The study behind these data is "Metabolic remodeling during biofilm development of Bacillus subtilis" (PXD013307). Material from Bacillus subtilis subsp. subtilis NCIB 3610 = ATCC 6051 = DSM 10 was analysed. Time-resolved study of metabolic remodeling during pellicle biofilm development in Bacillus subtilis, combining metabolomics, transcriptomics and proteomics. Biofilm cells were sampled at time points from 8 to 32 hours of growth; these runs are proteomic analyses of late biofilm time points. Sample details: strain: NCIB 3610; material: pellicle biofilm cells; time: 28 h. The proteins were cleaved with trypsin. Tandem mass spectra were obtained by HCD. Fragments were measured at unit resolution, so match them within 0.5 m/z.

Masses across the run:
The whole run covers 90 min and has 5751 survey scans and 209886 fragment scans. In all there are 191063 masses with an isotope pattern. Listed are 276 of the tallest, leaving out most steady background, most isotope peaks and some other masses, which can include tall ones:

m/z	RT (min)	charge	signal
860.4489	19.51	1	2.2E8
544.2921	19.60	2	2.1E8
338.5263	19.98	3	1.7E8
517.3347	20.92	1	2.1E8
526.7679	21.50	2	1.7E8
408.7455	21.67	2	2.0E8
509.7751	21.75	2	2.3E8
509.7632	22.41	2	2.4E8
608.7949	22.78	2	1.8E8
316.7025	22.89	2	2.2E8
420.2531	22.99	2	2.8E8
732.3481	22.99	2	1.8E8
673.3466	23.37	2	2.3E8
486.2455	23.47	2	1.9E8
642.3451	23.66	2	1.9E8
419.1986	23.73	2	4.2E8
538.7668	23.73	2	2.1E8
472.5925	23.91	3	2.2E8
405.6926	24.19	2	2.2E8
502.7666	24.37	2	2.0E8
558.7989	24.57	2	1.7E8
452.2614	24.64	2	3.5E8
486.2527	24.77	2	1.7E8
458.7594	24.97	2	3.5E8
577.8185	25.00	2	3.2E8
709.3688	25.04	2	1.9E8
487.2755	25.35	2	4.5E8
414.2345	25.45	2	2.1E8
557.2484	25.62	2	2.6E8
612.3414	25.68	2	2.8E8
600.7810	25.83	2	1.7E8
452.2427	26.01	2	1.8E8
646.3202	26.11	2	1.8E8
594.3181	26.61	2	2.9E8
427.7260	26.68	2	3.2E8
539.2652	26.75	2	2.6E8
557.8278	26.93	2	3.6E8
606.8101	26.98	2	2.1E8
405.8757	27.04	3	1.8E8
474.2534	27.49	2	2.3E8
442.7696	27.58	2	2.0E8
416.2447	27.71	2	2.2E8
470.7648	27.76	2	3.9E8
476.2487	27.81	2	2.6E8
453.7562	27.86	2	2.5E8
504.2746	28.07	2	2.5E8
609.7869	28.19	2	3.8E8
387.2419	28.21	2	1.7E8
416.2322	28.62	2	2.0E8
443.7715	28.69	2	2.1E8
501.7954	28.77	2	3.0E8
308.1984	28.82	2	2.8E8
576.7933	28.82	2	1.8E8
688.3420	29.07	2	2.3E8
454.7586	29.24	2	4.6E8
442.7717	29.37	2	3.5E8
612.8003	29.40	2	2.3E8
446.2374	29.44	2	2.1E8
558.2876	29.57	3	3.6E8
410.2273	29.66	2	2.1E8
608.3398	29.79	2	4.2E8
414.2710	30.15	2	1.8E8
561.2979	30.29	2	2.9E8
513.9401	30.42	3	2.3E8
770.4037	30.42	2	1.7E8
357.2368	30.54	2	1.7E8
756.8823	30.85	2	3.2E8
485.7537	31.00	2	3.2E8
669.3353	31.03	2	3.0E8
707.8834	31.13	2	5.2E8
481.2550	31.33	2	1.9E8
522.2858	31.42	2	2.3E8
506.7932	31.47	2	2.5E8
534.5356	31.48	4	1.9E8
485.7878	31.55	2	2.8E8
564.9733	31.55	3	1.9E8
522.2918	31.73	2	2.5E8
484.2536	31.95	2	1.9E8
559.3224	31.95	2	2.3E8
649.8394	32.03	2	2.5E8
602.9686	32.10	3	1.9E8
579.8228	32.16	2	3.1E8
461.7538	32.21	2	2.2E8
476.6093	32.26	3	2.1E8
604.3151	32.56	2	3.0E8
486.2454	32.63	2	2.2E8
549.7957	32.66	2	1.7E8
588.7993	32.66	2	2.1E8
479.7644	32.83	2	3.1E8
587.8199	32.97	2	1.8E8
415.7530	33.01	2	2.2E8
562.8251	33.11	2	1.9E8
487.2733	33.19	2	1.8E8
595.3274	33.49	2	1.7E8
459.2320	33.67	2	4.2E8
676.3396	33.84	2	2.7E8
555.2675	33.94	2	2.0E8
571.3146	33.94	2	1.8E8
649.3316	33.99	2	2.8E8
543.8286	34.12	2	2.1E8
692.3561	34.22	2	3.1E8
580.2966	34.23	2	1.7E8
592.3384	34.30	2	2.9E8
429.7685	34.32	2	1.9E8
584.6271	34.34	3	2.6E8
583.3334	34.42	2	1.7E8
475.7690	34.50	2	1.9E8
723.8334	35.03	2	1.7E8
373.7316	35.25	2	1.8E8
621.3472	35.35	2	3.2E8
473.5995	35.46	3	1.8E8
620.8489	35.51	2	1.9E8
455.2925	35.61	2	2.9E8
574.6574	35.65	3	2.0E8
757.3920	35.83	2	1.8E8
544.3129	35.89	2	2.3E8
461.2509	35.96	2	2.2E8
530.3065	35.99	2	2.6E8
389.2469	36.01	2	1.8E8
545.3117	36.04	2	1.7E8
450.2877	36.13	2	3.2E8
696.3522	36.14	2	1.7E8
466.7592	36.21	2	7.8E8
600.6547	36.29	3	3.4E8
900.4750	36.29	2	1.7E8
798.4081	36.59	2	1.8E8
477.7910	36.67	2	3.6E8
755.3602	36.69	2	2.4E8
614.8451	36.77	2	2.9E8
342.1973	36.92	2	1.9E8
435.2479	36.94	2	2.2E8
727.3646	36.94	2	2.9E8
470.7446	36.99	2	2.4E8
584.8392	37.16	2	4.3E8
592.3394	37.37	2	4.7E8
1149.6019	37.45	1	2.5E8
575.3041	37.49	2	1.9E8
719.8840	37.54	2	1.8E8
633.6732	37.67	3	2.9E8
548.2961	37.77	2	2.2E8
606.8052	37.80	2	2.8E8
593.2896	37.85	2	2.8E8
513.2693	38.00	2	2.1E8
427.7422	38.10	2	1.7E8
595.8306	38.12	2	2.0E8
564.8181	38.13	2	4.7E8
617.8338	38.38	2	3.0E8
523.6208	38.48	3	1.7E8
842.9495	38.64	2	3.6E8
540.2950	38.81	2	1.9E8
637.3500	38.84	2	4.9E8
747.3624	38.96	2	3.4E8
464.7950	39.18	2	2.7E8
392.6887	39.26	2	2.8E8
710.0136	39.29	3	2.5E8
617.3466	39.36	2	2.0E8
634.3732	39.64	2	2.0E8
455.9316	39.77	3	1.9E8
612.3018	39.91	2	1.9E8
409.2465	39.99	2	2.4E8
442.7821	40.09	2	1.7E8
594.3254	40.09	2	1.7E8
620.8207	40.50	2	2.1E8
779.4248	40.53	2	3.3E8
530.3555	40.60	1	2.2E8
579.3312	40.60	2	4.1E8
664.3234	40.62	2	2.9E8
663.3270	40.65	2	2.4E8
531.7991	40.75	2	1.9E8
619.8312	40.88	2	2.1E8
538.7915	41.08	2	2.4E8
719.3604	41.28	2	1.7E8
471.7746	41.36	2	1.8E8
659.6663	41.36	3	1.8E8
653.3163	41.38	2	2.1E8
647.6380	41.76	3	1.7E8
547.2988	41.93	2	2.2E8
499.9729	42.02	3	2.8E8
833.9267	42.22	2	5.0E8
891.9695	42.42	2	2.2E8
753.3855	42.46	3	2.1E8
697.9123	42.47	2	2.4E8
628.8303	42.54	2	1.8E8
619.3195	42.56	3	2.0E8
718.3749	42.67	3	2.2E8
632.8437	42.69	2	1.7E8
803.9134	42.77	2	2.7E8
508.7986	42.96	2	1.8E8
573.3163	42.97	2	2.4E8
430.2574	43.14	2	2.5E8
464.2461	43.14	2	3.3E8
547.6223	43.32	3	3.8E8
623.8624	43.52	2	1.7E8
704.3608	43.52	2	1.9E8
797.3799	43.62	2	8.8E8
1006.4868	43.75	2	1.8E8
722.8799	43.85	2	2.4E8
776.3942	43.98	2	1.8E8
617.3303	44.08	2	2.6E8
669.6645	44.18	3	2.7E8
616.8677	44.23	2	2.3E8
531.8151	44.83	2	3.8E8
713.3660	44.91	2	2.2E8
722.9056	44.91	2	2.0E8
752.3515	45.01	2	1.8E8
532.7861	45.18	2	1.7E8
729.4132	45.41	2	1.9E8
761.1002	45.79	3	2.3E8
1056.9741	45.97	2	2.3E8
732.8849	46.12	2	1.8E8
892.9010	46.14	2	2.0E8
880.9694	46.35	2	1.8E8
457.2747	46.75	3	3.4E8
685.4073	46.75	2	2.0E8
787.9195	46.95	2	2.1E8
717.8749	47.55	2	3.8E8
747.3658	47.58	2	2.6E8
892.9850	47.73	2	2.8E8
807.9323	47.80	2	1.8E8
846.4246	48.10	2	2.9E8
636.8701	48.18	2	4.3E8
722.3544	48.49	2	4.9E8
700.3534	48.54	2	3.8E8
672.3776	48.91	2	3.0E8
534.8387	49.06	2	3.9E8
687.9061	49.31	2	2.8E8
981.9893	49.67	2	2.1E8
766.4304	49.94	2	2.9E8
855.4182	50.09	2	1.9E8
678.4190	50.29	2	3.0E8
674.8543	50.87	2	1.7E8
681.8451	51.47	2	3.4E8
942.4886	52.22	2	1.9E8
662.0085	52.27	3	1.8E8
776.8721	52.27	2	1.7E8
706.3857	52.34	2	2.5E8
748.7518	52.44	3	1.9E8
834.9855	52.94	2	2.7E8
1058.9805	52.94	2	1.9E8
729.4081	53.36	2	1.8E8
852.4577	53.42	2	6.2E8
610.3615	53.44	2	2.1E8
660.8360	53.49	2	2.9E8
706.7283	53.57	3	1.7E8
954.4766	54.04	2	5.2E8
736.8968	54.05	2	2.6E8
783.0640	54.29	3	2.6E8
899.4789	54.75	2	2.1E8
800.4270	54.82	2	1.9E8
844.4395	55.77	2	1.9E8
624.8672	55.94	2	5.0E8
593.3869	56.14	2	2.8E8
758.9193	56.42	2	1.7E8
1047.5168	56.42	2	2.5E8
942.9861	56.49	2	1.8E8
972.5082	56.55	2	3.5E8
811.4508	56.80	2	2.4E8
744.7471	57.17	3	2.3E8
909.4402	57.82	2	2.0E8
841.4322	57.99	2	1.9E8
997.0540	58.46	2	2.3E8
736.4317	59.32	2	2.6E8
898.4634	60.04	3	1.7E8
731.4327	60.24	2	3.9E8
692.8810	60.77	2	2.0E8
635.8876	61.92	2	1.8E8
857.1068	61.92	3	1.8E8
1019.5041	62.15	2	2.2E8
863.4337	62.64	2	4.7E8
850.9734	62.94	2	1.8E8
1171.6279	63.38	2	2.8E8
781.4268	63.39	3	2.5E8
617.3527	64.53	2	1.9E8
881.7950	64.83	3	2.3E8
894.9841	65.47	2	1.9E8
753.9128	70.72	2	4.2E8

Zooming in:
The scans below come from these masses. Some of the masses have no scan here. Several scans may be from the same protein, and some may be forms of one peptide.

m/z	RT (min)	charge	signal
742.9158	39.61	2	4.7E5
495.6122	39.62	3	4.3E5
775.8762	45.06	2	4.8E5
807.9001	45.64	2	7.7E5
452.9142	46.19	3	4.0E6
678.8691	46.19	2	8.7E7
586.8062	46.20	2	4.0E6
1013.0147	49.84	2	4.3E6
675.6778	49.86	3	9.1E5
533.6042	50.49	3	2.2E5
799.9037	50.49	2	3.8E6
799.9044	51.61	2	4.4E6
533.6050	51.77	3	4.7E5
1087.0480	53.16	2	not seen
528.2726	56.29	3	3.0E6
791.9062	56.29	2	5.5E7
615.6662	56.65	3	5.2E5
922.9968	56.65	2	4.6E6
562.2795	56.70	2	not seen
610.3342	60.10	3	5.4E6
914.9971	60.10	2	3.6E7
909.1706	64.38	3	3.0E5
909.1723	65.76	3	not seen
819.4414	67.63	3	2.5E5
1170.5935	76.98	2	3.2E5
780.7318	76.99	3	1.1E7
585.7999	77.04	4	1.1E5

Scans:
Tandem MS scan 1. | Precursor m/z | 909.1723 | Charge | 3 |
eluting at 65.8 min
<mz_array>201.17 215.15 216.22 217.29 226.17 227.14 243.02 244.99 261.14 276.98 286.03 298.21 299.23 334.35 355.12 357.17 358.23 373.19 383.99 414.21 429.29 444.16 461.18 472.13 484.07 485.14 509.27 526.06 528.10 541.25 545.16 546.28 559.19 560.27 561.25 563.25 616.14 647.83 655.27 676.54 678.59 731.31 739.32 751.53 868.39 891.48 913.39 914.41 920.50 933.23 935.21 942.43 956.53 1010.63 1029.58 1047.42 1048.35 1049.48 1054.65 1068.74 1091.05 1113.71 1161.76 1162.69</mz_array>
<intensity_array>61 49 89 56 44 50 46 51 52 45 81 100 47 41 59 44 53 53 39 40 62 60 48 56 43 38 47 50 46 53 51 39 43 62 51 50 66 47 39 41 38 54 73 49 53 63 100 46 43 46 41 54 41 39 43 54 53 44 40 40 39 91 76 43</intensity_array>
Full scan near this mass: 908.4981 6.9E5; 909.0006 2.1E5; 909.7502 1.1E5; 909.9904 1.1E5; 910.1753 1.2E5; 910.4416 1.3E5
Ranked matches:
- IREALGVELSIGNLFEAPTVAGLAER (90%)
Source protein: Dimodular nonribosomal peptide synthase (dhbF, P45745)
Labelled peaks: 545.16 is y5 | 616.14 is y6 | 739.32 is b7 | 868.39 is b8 | 913.39 is y9 | 914.41 is y9 isotope | 1091.05 is b21^2

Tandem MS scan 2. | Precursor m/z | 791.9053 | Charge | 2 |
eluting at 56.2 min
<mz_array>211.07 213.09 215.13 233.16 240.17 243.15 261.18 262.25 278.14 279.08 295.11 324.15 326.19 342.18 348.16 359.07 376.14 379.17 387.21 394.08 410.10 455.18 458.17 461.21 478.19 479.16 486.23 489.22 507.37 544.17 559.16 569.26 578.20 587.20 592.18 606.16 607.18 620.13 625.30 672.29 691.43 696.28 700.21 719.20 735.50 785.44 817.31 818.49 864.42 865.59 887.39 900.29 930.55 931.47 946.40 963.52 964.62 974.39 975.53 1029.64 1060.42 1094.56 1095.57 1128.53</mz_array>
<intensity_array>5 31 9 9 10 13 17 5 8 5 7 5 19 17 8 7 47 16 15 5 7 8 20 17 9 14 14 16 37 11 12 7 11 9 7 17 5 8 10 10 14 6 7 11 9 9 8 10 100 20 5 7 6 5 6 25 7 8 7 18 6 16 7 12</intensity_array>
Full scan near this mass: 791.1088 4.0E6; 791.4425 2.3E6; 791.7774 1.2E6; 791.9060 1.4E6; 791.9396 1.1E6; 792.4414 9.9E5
Ranked matches:
- LPDYMVPAAFVTMK (99%)
Source protein: Dimodular nonribosomal peptide synthase (dhbF, P45745)
Labelled peaks: 211.07 is b2 | 261.18 is y2-NH3 | 278.14 is y2 | 326.19 is b3 | 379.17 is y3 | 461.21 is a4 or y4-NH3 | 478.19 is y4 | 489.22 is b4 | 592.18 is a5 | 620.13 is b5 | 625.30 is y5 | 691.43 is a6 | 696.28 is y6 | 719.20 is b6 | 735.50 is y13^2 | 864.42 is y8 | 865.59 is y8 isotope | 887.39 is b8 | 930.55 is a9 | 963.52 is y9 | 964.62 is y9 isotope | 1094.56 is y10 | 1095.57 is y10 isotope

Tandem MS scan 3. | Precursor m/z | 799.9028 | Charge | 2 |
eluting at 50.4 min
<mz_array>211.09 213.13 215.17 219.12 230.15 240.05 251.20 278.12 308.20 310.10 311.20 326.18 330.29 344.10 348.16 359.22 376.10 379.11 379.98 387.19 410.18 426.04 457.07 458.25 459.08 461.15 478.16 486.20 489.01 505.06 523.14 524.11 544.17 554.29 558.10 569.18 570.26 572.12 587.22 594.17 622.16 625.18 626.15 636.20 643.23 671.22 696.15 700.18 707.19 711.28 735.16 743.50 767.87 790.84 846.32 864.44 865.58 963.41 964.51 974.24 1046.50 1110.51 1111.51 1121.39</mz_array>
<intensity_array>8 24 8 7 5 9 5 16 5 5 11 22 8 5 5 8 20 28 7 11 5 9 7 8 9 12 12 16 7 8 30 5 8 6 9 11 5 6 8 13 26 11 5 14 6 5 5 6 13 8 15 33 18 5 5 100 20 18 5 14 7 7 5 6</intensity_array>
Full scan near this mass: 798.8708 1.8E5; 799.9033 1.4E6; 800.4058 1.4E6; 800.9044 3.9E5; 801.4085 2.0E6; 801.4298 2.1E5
Against scan 2, the neutral mass is about 15.99 Da heavier. The peaks in common include that scan's b4, y2, y3, y4, y5, y6, y8 and y9. Shifted by that mass, divided by the ion's charge: that scan's b5 to 636.20, b6 to 735.16, y10 to 1110.51, y13^2 to 743.50.
Ranked matches:
- LPDYM[Oxidation]VPAAFVTMK (99%)
Source protein: Dimodular nonribosomal peptide synthase (dhbF, P45745)
Labelled peaks: 211.09 is b2 | 278.12 is y2 | 308.20 is b3-H2O | 326.18 is b3 | 379.11 is y3 | 379.98 is y3 isotope | 461.15 is a4 or y4-NH3 | 478.16 is y4 | 489.01 is b4 | 625.18 is y5 | 626.15 is y5 isotope | 636.20 is b5 | 696.15 is y6 | 707.19 is a6 | 735.16 is b6 | 743.50 is y13^2 | 790.84 is prec-H2O^2 | 846.32 is y8-H2O | 864.44 is y8 | 865.58 is y8 isotope | 963.41 is y9 | 964.51 is y9 isotope | 974.24 is b9 | 1110.51 is y10 | 1111.51 is y10 isotope | 1121.39 is b10

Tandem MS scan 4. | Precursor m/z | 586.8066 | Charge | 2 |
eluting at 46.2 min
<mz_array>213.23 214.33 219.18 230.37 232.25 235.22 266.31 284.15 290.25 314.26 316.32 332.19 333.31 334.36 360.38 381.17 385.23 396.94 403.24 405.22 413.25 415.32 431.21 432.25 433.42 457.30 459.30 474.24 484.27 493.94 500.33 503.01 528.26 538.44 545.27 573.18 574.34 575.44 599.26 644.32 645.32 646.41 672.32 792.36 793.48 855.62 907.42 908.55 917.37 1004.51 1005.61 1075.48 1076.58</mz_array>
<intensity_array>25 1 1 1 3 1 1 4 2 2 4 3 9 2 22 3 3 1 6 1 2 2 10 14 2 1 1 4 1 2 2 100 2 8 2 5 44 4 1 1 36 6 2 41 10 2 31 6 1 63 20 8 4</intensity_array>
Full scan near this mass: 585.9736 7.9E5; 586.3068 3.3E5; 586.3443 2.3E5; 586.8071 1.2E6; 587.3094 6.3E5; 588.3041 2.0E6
Ranked matches:
- PAPDFAAAVTGR (99%)
Source protein: Dimodular nonribosomal peptide synthase (dhbF, P45745)
Labelled peaks: 232.25 is y2 | 333.31 is y3 | 381.17 is b4 | 432.25 is y4 | 433.42 is y4 isotope | 503.01 is y10^2 | 528.26 is b5 | 538.44 is y11^2 | 574.34 is y6 | 575.44 is y6 isotope | 599.26 is b6 | 645.32 is y7 | 646.41 is y7 isotope | 792.36 is y8 | 793.48 is y8 isotope | 907.42 is y9 | 908.55 is y9 isotope | 1004.51 is y10 | 1005.61 is y10 isotope | 1075.48 is y11 | 1076.58 is y11 isotope

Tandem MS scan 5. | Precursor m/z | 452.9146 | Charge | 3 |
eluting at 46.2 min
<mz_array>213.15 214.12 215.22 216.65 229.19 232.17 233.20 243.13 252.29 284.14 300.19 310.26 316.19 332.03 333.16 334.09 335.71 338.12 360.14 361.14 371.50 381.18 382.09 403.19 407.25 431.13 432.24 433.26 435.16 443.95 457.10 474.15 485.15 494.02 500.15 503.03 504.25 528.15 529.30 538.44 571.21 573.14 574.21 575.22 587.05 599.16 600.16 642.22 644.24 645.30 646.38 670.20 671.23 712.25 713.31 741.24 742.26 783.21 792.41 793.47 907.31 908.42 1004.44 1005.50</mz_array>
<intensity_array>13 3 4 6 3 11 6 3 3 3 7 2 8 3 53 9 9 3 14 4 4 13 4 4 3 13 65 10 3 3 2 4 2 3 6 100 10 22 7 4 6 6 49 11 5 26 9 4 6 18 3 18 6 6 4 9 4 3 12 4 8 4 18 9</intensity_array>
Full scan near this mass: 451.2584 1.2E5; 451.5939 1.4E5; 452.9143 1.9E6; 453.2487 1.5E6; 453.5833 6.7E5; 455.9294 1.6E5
Against scan 4, the neutral mass is about 184.12 Da heavier. The two peak together, so the shorter may have broken off the longer in the ion source. Recurring here: that scan's y4, y6, y7, y8, y9, y10, y10^2 and y11^2. Moved by the same mass: that scan's b5 to 712.25 (b7 here).
Ranked matches:
- ALPAPDFAAAVTGR (99%)
Source protein: Dimodular nonribosomal peptide synthase (dhbF, P45745)
Labelled peaks: 232.17 is y2 | 316.19 is y3-NH3 | 333.16 is y3 | 432.24 is y4 | 433.26 is y4 isotope | 503.03 is y10^2 | 538.44 is y11^2 | 574.21 is y6 | 575.22 is y6 isotope | 645.30 is y7 | 646.38 is y7 isotope | 712.25 is b7 | 792.41 is y8 | 793.47 is y8 isotope | 907.31 is y9 | 908.42 is y9 isotope | 1004.44 is y10 | 1005.50 is y10 isotope

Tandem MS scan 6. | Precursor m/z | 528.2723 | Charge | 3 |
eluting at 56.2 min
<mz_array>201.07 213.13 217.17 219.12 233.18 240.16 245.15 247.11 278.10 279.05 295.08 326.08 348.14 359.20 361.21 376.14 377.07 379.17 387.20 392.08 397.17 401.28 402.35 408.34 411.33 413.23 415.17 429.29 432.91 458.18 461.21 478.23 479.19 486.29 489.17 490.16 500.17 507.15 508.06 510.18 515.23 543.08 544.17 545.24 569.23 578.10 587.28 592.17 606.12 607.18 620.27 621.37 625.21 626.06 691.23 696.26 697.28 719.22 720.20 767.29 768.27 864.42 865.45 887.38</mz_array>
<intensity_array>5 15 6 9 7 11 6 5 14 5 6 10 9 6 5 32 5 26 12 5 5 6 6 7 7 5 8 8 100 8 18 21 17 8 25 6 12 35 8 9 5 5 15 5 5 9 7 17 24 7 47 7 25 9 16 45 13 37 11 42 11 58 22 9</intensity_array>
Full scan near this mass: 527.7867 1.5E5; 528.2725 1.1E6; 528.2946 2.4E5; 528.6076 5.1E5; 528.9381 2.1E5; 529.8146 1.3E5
Same neutral mass as scan 2, at another charge and at about the same time. The peaks in common include that scan's b5, b8, y2, y3, y4, y5, y6 and y8.
Ranked matches:
- LPDYMVPAAFVTMK (99%)
Source protein: Dimodular nonribosomal peptide synthase (dhbF, P45745)
Labelled peaks: 278.10 is y2 | 326.08 is b3 | 361.21 is y3-H2O | 379.17 is y3 | 432.91 is y8^2 | 461.21 is y4-NH3 or a4 | 478.23 is y4 | 489.17 is b4 | 490.16 is b4 isotope | 544.17 is b10-H2O^2 | 620.27 is b5 | 621.37 is b5 isotope | 625.21 is y5 | 626.06 is y5 isotope | 696.26 is y6 | 697.28 is y6 isotope | 719.22 is b6 or b13^2 | 767.29 is y7 | 768.27 is y7 isotope | 864.42 is y8 | 865.45 is y8 isotope | 887.38 is b8

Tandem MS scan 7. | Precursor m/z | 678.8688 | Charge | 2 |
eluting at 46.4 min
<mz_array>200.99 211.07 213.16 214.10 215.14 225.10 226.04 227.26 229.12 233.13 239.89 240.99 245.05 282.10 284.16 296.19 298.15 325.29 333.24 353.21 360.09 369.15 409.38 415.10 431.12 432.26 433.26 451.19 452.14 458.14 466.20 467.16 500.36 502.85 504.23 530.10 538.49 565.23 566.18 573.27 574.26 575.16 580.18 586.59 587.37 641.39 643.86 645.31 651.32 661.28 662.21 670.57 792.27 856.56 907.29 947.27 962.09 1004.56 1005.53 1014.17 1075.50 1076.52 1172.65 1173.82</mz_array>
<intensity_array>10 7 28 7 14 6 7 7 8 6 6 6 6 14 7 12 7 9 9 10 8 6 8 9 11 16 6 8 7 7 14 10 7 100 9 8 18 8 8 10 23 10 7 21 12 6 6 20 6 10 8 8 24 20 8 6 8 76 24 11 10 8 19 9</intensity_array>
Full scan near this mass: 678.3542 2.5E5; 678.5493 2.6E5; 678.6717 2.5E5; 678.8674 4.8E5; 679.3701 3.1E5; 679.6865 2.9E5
Same neutral mass as scan 5, in a different charge state and at about the same time. Recurring here: that scan's y3, y6, y7, y8, y10, y10^2 and y11^2.
Ranked matches:
- ALPAPDFAAAVTGR (99%)
Source protein: Dimodular nonribosomal peptide synthase (dhbF, P45745)
Labelled peaks: 215.14 is y2-NH3 | 282.10 is b3 | 325.29 is a4 | 333.24 is y3 | 353.21 is b4 | 415.10 is y4-NH3 | 432.26 is y4 or b5-H2O | 502.85 is y10^2 | 538.49 is y11^2 | 565.23 is b6 | 574.26 is y6 | 575.16 is y6 isotope | 645.31 is y7 | 792.27 is y8 | 907.29 is y9 or b10-H2O | 1004.56 is y10 | 1005.53 is y10 isotope | 1075.50 is y11 | 1076.52 is y11 isotope | 1172.65 is y12 | 1173.82 is y12 isotope

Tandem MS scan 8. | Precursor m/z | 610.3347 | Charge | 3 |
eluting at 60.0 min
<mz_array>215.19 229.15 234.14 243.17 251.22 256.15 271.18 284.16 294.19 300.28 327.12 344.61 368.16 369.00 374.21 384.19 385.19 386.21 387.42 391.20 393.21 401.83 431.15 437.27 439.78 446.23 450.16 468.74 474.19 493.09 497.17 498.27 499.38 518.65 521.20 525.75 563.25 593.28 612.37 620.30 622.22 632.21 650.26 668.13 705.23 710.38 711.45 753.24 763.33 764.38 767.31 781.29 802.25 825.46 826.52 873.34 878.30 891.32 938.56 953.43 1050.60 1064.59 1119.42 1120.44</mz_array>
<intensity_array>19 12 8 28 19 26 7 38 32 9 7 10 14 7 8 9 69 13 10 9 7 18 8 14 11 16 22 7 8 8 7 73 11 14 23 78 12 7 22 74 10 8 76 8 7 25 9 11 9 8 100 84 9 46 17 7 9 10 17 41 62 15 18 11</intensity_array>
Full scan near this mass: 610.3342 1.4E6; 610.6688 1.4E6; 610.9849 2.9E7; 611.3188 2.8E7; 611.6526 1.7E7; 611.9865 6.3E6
Ranked matches:
- LEMGSSQSALDVLLPLR (99%)
Source protein: Dimodular nonribosomal peptide synthase (dhbF, P45745)
Labelled peaks: 243.17 is b2 | 271.18 is y2-NH3 | 368.16 is y3-NH3 | 374.21 is b3 | 385.19 is y3 | 386.21 is y3 isotope | 401.83 is b8-H2O^2 | 431.15 is b4 | 437.27 is b9-H2O^2 | 446.23 is b9^2 | 498.27 is y4 | 499.38 is y4 isotope | 593.28 is y5-H2O | 705.23 is a7 | 710.38 is y6 | 711.45 is y6 isotope | 802.25 is b8-H2O | 825.46 is y7 | 826.52 is y7 isotope | 873.34 is b9-H2O | 891.32 is b9 | 938.56 is y8 | 1119.42 is b11 | 1120.44 is b11 isotope

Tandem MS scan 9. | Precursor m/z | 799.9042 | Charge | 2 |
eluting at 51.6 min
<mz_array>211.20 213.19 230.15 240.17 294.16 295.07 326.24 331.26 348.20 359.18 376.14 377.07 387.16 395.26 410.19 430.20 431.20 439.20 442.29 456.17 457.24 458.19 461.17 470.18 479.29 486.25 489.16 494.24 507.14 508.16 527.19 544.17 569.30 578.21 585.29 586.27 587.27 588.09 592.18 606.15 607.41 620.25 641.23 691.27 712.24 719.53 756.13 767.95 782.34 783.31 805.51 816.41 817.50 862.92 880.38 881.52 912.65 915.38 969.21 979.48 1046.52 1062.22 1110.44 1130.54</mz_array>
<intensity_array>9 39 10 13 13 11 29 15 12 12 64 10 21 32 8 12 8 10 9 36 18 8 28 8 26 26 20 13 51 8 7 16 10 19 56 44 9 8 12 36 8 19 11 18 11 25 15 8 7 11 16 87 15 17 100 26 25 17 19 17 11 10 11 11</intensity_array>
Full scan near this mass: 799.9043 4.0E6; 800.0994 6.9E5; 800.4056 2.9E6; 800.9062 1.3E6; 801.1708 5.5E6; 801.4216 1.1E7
Same precursor as scan 3. A modification may sit on another residue here, which would move the fragments between the two sites. Recurring here: scan 3's b2, b3, b4 and y10.
Ranked matches:
- LPDYMVPAAFVTM[Oxidation]K (99%)
Source protein: Dimodular nonribosomal peptide synthase (dhbF, P45745)
Labelled peaks: 211.20 is b2 | 294.16 is y2 | 326.24 is b3 | 395.26 is y3 | 461.17 is a4 | 489.16 is b4 | 494.24 is y4 | 592.18 is a5 | 620.25 is b5 | 641.23 is y5 | 691.27 is a6 | 712.24 is y6 | 719.53 is b6 | 783.31 is y7 | 816.41 is b7 | 817.50 is b7 isotope | 880.38 is y8 | 881.52 is y8 isotope | 979.48 is y9 | 1110.44 is y10

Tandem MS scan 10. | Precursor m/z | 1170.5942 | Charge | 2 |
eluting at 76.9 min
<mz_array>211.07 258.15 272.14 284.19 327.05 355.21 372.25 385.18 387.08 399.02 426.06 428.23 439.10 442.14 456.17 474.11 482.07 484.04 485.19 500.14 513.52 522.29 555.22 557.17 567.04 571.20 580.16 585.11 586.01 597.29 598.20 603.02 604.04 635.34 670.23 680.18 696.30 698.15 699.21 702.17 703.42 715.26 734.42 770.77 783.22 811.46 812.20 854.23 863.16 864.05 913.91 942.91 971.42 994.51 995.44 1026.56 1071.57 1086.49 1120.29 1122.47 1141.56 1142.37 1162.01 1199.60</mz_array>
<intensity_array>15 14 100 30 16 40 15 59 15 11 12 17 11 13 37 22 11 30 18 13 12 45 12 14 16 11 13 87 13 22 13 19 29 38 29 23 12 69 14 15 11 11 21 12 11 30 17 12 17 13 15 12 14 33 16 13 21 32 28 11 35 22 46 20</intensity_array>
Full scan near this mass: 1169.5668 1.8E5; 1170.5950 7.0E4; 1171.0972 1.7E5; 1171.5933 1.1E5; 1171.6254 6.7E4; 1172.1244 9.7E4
Ranked matches:
- TPQEEILC[Carbamidomethyl]DLFMEVLHLPR (99%)
Source protein: Dimodular nonribosomal peptide synthase (dhbF, P45745)
Labelled peaks: 272.14 is y2 | 327.05 is b3 | 385.18 is y3 | 428.23 is a4 | 439.10 is b4-NH3 | 456.17 is b4 | 522.29 is y4 | 557.17 is a5 | 585.11 is b5 | 586.01 is b5 isotope | 635.34 is y5 | 670.23 is a6 | 734.42 is y6 | 811.46 is b7 | 942.91 is y15^2 | 971.42 is b8 | 994.51 is y8 | 995.44 is y8 isotope | 1071.57 is y17^2 | 1086.49 is b9 | 1120.29 is y18^2 | 1141.56 is y9 | 1142.37 is y9 isotope | 1162.01 is prec-H2O^2 | 1199.60 is b10

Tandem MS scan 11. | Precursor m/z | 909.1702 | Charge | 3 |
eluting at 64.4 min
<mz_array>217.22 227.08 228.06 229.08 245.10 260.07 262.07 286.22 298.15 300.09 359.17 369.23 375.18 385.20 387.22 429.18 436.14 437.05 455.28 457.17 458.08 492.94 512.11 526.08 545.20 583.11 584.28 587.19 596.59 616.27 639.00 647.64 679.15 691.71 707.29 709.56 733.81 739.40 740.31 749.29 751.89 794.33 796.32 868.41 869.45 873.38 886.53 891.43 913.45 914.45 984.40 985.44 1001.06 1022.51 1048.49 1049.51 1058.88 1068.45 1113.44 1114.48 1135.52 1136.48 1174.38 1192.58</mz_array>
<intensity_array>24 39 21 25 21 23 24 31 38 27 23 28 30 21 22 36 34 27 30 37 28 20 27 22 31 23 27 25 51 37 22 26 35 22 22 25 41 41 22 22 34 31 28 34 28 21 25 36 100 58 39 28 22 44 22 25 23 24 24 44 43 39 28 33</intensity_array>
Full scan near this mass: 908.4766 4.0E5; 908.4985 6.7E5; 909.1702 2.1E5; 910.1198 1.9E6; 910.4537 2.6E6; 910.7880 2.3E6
The same precursor as scan 1. Shared peaks include that scan's b7, b8, y5, y6 and y9.
Ranked matches:
- IREALGVELSIGNLFEAPTVAGLAER (99%)
Source protein: Dimodular nonribosomal peptide synthase (dhbF, P45745)
Labelled peaks: 375.18 is y3 | 457.17 is y9^2 | 492.94 is y10^2 | 545.20 is y5 | 616.27 is y6 | 733.81 is b14^2 | 739.40 is b7 | 740.31 is b7 isotope | 868.41 is b8 | 873.38 is y17^2 | 913.45 is y9 | 914.45 is y9 isotope | 984.40 is y10 | 985.44 is y10 isotope | 1068.45 is b10 | 1113.44 is y11

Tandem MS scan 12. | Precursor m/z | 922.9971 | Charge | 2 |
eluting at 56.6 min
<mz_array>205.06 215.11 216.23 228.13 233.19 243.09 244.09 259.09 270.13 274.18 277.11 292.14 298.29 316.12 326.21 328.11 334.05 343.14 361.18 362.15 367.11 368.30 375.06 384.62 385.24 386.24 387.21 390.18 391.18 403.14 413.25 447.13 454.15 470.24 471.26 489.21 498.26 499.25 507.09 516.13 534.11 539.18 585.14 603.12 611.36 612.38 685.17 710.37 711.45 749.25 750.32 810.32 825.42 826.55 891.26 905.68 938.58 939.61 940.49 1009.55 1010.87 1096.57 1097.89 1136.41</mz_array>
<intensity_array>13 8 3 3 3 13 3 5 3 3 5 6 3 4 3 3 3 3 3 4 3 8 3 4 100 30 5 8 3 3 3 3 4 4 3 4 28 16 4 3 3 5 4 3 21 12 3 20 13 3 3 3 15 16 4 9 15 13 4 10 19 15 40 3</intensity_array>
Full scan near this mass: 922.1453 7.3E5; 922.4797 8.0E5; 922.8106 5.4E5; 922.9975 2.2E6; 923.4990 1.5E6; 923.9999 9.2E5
Compared with scan 8, the neutral mass is about 16.00 Da heavier. The peaks in common include scan 8's b2, y3, y4, y6, y7 and y8. Moved by the same mass: scan 8's b3 to 390.18, b4 to 447.13.
Ranked matches:
- LEM[Oxidation]GSSQSALDVLLPLR (99%)
Source protein: Dimodular nonribosomal peptide synthase (dhbF, P45745)
Labelled peaks: 215.11 is a2 | 243.09 is b2 | 270.13 is y2-H2O | 362.15 is a3 | 367.11 is y3-H2O | 385.24 is y3 | 386.24 is y3 isotope | 390.18 is b3 | 391.18 is b3 isotope | 447.13 is b4 | 498.26 is y4 | 516.13 is b5-H2O | 534.11 is b5 | 603.12 is b6-H2O | 611.36 is y5 | 710.37 is y6 | 749.25 is b7 | 825.42 is y7 | 938.58 is y8 | 1009.55 is y9 | 1096.57 is y10

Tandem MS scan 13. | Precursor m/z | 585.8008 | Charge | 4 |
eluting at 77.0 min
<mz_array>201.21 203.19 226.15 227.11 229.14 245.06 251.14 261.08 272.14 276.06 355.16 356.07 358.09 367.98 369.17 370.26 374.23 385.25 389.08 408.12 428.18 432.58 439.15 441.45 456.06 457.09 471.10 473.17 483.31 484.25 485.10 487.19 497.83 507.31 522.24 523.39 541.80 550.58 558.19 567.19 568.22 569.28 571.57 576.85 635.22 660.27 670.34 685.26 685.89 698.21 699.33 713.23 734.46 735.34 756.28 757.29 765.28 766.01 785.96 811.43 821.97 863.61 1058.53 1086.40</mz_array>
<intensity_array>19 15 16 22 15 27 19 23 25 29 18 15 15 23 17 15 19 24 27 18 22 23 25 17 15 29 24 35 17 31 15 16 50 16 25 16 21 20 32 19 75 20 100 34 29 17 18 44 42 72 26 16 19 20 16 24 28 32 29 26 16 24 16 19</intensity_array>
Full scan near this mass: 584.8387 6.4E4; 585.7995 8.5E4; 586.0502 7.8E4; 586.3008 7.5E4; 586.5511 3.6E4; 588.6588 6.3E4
The same neutral mass as scan 10, in a different charge state and at about the same time. Shared peaks include scan 10's b4, b7, b9, y2, y3, y4, y5 and y6.
Ranked matches:
- TPQEEILC[Carbamidomethyl]DLFMEVLHLPR (99%)
Source protein: Dimodular nonribosomal peptide synthase (dhbF, P45745)
Labelled peaks: 272.14 is y2 | 385.25 is y3 | 428.18 is a4 | 439.15 is b4-NH3 | 456.06 is b4 | 497.83 is y8^2 | 522.24 is y4 | 567.19 is b5-H2O | 568.22 is b5-NH3 | 569.28 is b5-NH3 isotope | 571.57 is y9^2 | 635.22 is y5 | 685.26 is y11^2 | 698.21 is b6 | 699.33 is b6 isotope | 734.46 is y6 | 765.28 is y12^2 | 811.43 is b7 | 821.97 is y13^2 | 863.61 is y7 | 1086.40 is b9

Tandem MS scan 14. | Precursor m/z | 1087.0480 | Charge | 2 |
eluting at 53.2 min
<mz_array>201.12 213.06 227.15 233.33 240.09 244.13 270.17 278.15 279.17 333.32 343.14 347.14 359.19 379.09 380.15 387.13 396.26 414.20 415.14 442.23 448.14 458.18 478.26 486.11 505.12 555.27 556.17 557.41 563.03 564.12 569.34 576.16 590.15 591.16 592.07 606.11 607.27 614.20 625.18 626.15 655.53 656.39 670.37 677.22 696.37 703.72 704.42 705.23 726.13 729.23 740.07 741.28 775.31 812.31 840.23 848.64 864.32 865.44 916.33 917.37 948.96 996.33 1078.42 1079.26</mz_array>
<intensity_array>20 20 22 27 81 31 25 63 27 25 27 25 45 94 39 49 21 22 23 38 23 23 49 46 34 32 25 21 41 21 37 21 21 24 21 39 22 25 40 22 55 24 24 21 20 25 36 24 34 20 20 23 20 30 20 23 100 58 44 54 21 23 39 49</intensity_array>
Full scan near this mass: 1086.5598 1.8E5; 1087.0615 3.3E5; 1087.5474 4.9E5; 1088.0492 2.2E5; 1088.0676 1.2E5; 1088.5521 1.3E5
Relative to scan 2, the neutral mass is about 590.29 Da heavier. The peaks in common include scan 2's y2, y3, y4, y5, y6 and y8. Shifted by that mass: that scan's b3 to 916.33 (b8 here), b4 to 1079.26 (b9 here).
Ranked matches:
- YAAERLPDYMVPAAFVTMK (99%)
Source protein: Dimodular nonribosomal peptide synthase (dhbF, P45745)
Labelled peaks: 278.15 is y2 | 379.09 is y3 | 478.26 is y4 | 591.16 is b5 | 625.18 is y5 | 696.37 is y6 | 704.42 is b6 | 864.32 is y8 | 865.44 is y8 isotope | 916.33 is b8 | 1079.26 is b9

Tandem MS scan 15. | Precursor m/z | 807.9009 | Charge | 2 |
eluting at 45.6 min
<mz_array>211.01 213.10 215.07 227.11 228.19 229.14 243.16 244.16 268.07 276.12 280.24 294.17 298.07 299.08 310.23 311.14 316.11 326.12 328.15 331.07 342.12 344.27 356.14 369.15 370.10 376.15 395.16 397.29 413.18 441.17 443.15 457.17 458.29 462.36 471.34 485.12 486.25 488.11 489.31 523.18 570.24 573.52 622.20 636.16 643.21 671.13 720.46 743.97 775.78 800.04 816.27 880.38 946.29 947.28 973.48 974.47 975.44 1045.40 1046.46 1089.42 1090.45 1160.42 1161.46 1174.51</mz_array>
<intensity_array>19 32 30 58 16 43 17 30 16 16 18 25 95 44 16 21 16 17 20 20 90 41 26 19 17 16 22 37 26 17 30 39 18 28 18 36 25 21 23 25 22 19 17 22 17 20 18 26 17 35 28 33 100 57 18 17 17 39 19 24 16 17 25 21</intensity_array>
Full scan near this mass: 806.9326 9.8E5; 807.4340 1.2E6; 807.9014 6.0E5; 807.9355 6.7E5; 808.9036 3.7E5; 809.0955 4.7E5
Against scan 9, the neutral mass is about 15.99 Da heavier. The peaks in common include that scan's b2, b3, b4, y2, y3 and y8. Shifted by that mass: scan 9's b5 to 636.16.
Ranked matches:
- LPDYM[Oxidation]VPAAFVTM[Oxidation]K (90%)
Source protein: Dimodular nonribosomal peptide synthase (dhbF, P45745)
Labelled peaks: 211.01 is b2 | 276.12 is y2-H2O | 294.17 is y2 | 298.07 is a3 | 326.12 is b3 | 395.16 is y3 | 471.34 is b4-H2O | 489.31 is b4 | 636.16 is b5 | 880.38 is y8

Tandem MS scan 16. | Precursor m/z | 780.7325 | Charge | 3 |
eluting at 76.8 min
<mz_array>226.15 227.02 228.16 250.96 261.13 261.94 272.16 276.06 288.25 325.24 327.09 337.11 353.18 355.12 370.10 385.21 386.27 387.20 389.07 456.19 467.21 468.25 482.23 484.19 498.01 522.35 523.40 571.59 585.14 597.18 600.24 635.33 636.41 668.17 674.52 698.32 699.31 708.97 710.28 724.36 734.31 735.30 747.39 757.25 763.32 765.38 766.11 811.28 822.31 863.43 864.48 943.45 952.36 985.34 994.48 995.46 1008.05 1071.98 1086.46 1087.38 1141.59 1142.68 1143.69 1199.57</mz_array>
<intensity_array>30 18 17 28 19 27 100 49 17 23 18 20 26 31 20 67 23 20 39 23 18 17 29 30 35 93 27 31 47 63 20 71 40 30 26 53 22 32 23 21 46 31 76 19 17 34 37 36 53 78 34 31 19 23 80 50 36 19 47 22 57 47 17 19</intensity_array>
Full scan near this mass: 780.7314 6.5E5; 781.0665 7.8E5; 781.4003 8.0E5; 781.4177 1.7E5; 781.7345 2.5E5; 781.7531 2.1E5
Same neutral mass as scan 13, in a different charge state and at about the same time. Recurring here: that scan's y3, y4, y5, y6, y7, y9^2, y12^2 and y13^2.
Ranked matches:
- TPQEEILC[Carbamidomethyl]DLFMEVLHLPR (99%)
Source protein: Dimodular nonribosomal peptide synthase (dhbF, P45745)
Labelled peaks: 272.16 is y2 | 327.09 is b3 | 385.21 is y3 | 386.27 is y3 isotope | 456.19 is b4 | 522.35 is y4 | 523.40 is y4 isotope | 571.59 is y9^2 | 585.14 is b5 | 600.24 is b10^2 | 635.33 is y5 | 698.32 is b6 | 699.31 is b6 isotope | 734.31 is y6 | 747.39 is y18^3 | 765.38 is y12^2 | 811.28 is b7 | 822.31 is y13^2 | 863.43 is y7 | 864.48 is y7 isotope | 943.45 is y15^2 or a8 | 994.48 is y8 | 995.46 is y8 isotope | 1071.98 is y17^2 | 1086.46 is b9 | 1087.38 is b9 isotope | 1141.59 is y9 | 1142.68 is y9 isotope | 1199.57 is b10

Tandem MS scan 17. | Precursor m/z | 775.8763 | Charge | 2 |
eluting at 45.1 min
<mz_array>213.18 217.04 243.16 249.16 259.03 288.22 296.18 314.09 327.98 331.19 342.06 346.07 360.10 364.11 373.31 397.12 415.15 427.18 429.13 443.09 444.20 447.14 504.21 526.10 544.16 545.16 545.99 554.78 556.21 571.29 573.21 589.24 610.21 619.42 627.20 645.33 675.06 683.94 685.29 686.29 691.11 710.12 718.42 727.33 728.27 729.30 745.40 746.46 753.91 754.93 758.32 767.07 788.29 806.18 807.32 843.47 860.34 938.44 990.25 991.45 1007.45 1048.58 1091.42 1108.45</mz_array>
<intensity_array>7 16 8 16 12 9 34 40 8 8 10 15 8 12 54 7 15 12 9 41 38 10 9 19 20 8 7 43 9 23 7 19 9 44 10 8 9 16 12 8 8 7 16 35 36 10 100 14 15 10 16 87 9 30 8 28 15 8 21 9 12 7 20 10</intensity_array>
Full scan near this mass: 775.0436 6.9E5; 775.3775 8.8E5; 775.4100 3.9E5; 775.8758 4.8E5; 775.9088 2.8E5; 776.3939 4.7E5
Ranked matches:
- PSEETFDTAELRR (99%)
Source protein: Dimodular nonribosomal peptide synthase (dhbF, P45745)
Labelled peaks: 314.09 is b3 | 331.19 is y2 | 373.31 is y6^2 | 415.15 is a4 | 427.18 is y3-NH3 | 443.09 is b4 | 504.21 is y8^2 | 526.10 is b5-H2O | 544.16 is b5 | 545.16 is b5 isotope | 554.78 is y9^2 | 556.21 is y4-NH3 | 573.21 is y4 | 619.42 is y10^2 | 683.94 is y11^2 | 691.11 is b6 | 727.33 is y12^2 | 745.40 is y6 | 746.46 is y6 isotope | 767.07 is prec-H2O^2 | 788.29 is b7-H2O | 806.18 is b7 | 807.32 is b7 isotope | 860.34 is y7 | 1007.45 is y8 | 1108.45 is y9

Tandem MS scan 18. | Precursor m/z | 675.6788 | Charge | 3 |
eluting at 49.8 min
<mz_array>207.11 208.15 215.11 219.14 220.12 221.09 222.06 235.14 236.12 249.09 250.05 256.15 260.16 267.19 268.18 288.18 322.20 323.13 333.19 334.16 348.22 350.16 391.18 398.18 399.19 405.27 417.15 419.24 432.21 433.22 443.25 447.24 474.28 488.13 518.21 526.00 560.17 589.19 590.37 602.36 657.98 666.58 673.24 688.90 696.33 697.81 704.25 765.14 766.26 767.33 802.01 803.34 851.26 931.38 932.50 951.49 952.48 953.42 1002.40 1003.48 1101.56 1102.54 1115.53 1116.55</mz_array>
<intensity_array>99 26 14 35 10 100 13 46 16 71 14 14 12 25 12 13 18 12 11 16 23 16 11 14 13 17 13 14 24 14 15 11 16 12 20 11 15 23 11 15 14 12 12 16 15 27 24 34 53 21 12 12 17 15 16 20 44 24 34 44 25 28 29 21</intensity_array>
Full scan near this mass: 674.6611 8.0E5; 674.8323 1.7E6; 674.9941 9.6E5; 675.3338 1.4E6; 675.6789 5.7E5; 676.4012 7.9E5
Ranked matches:
- LAAYVIPSEETFDTAELR (90%)
Source protein: Dimodular nonribosomal peptide synthase (dhbF, P45745)
Labelled peaks: 256.15 is b3 | 288.18 is y2 | 417.15 is y3 | 419.24 is b4 | 488.13 is y4 | 518.21 is b5 | 589.19 is y5 | 590.37 is y5 isotope | 697.81 is y12^2 | 704.25 is y6 | 851.26 is y7 | 952.48 is y8 | 953.42 is y8 isotope

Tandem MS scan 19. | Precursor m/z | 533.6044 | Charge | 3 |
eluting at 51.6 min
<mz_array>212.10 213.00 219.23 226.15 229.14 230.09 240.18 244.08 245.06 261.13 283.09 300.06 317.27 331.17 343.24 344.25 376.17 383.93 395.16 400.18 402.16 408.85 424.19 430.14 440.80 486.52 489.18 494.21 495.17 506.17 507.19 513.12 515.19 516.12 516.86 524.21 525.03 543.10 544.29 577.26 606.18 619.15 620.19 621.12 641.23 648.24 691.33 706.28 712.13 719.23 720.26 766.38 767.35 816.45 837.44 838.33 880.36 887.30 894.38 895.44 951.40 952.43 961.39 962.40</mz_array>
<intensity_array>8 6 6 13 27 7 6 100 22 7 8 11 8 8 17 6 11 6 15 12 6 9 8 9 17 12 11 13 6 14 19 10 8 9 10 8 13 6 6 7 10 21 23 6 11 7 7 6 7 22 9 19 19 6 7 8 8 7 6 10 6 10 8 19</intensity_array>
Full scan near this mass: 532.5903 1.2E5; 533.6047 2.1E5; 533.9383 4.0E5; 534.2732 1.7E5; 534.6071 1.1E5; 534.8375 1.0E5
The same neutral mass as scan 9, at another charge and at about the same time. Recurring here: scan 9's b4, b5, b6, b7, y3, y4, y5 and y8.
Ranked matches:
- LPDYMVPAAFVTM[Oxidation]K (99%)
Source protein: Dimodular nonribosomal peptide synthase (dhbF, P45745)
Labelled peaks: 395.16 is y3 | 408.85 is b7^2 | 440.80 is y8^2 | 489.18 is b4 | 494.21 is y4 | 495.17 is y4 isotope | 620.19 is b5 | 621.12 is b5 isotope | 641.23 is y5 | 691.33 is a6 | 719.23 is b6 | 720.26 is b6 isotope | 816.45 is b7 | 880.36 is y8 | 887.30 is b8 | 962.40 is y9-NH3

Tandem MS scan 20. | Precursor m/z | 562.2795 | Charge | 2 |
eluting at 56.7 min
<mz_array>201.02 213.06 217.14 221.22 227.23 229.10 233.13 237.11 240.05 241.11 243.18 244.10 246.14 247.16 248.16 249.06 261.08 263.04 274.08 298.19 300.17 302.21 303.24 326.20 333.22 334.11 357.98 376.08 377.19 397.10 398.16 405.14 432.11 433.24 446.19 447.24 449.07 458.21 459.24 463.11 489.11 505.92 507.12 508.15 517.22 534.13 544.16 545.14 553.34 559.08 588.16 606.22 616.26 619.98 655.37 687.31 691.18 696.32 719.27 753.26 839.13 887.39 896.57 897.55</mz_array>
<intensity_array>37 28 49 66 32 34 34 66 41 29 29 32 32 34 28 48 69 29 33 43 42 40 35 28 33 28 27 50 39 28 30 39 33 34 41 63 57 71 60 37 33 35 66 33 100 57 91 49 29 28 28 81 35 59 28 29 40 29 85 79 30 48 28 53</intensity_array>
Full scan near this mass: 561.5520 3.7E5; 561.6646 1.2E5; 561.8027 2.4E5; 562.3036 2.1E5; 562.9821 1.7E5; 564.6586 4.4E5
Relative to scan 6, the neutral mass is about 459.25 Da lighter. Recurring here: that scan's b3, b4 and b8. Moved by the same mass: that scan's y6 to 237.11 (y2 here), y8 to 405.14 (y4 here).
Ranked matches:
- LPDYMVPAAF (50%)
Source protein: Dimodular nonribosomal peptide synthase (dhbF, P45745), if the peptide is right
Labelled peaks: 237.11 is y2 | 298.19 is a3 | 326.20 is b3 | 405.14 is y4 | 489.11 is b4 | 553.34 is prec-H2O^2 | 719.27 is b6 | 887.39 is b8

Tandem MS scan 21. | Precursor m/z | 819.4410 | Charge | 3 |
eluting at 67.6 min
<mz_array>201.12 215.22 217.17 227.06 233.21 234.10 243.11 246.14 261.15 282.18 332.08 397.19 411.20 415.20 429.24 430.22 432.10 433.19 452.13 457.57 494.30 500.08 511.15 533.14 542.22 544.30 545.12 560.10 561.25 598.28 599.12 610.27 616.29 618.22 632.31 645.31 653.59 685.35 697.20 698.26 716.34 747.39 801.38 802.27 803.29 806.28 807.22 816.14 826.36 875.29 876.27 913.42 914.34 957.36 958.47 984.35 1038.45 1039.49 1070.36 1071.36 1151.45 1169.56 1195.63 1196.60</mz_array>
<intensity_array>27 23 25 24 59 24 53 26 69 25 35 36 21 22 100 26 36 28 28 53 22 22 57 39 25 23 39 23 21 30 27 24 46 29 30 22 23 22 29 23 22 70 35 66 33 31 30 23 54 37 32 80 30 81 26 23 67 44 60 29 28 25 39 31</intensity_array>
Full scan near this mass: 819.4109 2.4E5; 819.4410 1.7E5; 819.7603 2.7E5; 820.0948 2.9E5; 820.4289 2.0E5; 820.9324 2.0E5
Compared with scan 11, this peptide measures about 269.19 Da lighter. Recurring here: scan 11's y5, y6, y9 and y10.
Ranked matches:
- EALGVELSIGNLFEAPTVAGLAER (90%)
Source protein: Dimodular nonribosomal peptide synthase (dhbF, P45745)
Labelled peaks: 201.12 is b2 | 452.13 is b5-H2O | 545.12 is y5 | 616.29 is y6 | 816.14 is y8 | 913.42 is y9 | 914.34 is y9 isotope | 984.35 is y10

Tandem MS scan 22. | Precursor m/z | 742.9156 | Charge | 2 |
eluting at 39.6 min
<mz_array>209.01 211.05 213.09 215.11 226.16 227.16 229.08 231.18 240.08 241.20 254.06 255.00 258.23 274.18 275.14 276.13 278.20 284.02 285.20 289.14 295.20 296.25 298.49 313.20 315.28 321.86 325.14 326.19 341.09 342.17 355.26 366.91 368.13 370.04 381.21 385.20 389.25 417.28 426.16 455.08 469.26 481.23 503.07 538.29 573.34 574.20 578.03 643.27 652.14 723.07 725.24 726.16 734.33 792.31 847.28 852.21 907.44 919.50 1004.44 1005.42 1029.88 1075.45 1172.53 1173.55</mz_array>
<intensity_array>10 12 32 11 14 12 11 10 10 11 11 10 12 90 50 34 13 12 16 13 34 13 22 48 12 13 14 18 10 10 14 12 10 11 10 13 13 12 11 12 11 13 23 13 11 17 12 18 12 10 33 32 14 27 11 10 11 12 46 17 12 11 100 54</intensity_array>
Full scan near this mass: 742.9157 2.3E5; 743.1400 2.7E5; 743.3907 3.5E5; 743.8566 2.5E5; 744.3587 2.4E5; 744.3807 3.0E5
Against scan 7, the neutral mass is about 128.09 Da heavier. Recurring here: scan 7's y6, y8, y10, y11, y11^2 and y12. Shifted by that mass: scan 7's b4 to 481.23 (b5 here).
Ranked matches:
- KALPAPDFAAAVTGR (99%)
Source protein: Dimodular nonribosomal peptide synthase (dhbF, P45745)
Labelled peaks: 285.20 is a3 | 295.20 is b3-H2O | 313.20 is b3 | 481.23 is b5 | 503.07 is y5 or y10^2 | 538.29 is y11^2 | 574.20 is y6 | 643.27 is y13^2 | 792.31 is y8 | 907.44 is y9 | 1004.44 is y10 | 1005.42 is y10 isotope | 1075.45 is y11 | 1172.53 is y12 | 1173.55 is y12 isotope

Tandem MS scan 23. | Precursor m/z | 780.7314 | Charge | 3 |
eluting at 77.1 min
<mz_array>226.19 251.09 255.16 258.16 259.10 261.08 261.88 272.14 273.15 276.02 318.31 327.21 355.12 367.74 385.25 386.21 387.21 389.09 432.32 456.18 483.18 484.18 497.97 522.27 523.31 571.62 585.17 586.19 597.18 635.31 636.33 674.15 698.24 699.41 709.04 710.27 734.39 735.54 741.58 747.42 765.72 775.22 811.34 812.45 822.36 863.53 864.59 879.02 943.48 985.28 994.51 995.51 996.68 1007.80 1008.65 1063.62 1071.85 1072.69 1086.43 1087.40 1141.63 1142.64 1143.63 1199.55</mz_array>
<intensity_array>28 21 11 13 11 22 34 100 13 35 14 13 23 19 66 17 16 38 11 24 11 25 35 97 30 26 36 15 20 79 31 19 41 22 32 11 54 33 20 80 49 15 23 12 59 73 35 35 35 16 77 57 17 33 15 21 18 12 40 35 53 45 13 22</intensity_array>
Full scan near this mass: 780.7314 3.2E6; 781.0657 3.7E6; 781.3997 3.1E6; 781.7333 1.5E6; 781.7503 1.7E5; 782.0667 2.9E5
Same neutral mass as scan 10, in a different charge state and at about the same time. Shared peaks include scan 10's y2, y3, y4, y5, y6, y8, y9 and y17^2.
Ranked matches:
- TPQEEILC[Carbamidomethyl]DLFMEVLHLPR (99%)
Source protein: Dimodular nonribosomal peptide synthase (dhbF, P45745)
Labelled peaks: 255.16 is y2-NH3 | 272.14 is y2 | 318.31 is y5^2 | 327.21 is b3 | 367.74 is y6^2 | 385.25 is y3 | 386.21 is y3 isotope | 432.32 is y7^2 | 456.18 is b4 | 497.97 is y8^2 | 522.27 is y4 | 523.31 is y4 isotope | 571.62 is y9^2 | 585.17 is b5 | 586.19 is b5 isotope | 635.31 is y5 | 636.33 is y5 isotope | 674.15 is b11^2 | 698.24 is b6 | 699.41 is b6 isotope | 734.39 is y6 | 735.54 is y6 isotope | 765.72 is y12^2 | 811.34 is b7 | 812.45 is b7 isotope | 822.36 is y13^2 | 863.53 is y7 | 864.59 is y7 isotope | 943.48 is y15^2 | 994.51 is y8 | 995.51 is y8 isotope | 1007.80 is y16^2 | 1071.85 is y17^2 | 1086.43 is b9 | 1087.40 is b9 isotope | 1141.63 is y9 | 1142.64 is y9 isotope | 1199.55 is b10

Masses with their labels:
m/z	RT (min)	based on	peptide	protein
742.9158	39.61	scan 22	KALPAPDFAAAVTGR	dhbF
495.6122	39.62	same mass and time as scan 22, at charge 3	KALPAPDFAAAVTGR	dhbF
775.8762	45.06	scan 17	PSEETFDTAELRR	dhbF
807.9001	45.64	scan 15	LPDYM[Oxidation]VPAAFVTM[Oxidation]K	dhbF
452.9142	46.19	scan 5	ALPAPDFAAAVTGR	dhbF
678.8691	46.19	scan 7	ALPAPDFAAAVTGR	dhbF
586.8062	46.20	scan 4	PAPDFAAAVTGR	dhbF
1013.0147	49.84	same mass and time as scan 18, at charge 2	LAAYVIPSEETFDTAELR	dhbF
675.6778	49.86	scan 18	LAAYVIPSEETFDTAELR	dhbF
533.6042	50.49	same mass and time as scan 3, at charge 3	LPDYM[Oxidation]VPAAFVTMK	dhbF
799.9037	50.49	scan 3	LPDYM[Oxidation]VPAAFVTMK	dhbF
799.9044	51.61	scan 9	LPDYMVPAAFVTM[Oxidation]K	dhbF
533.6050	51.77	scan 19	LPDYMVPAAFVTM[Oxidation]K	dhbF
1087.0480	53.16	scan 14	YAAERLPDYMVPAAFVTMK	dhbF
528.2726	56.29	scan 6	LPDYMVPAAFVTMK	dhbF
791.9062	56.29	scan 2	LPDYMVPAAFVTMK	dhbF
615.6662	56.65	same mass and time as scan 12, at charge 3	LEM[Oxidation]GSSQSALDVLLPLR	dhbF
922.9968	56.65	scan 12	LEM[Oxidation]GSSQSALDVLLPLR	dhbF
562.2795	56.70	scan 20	LPDYMVPAAF (uncertain)	dhbF, if the peptide is right
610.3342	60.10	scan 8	LEMGSSQSALDVLLPLR	dhbF
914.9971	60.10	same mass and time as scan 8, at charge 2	LEMGSSQSALDVLLPLR	dhbF
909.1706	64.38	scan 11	IREALGVELSIGNLFEAPTVAGLAER	dhbF
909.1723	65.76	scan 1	IREALGVELSIGNLFEAPTVAGLAER	dhbF
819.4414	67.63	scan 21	EALGVELSIGNLFEAPTVAGLAER	dhbF
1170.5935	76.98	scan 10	TPQEEILC[Carbamidomethyl]DLFMEVLHLPR	dhbF
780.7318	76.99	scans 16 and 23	TPQEEILC[Carbamidomethyl]DLFMEVLHLPR	dhbF
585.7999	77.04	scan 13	TPQEEILC[Carbamidomethyl]DLFMEVLHLPR	dhbF

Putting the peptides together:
- Scans 1, 2, 3, 4, 5, 6, 7, 8, 9, 10, 11, 12, 13, 14, 15, 16, 17, 18, 19, 21, 22 and 23: 11 peptides of Dimodular nonribosomal peptide synthase (dhbF, P45745). These scans cover residues 1971-2008, 2021-2035, 2039-2057 and 2081-2123 of its 2378 residues. Scan 20 may belong here too.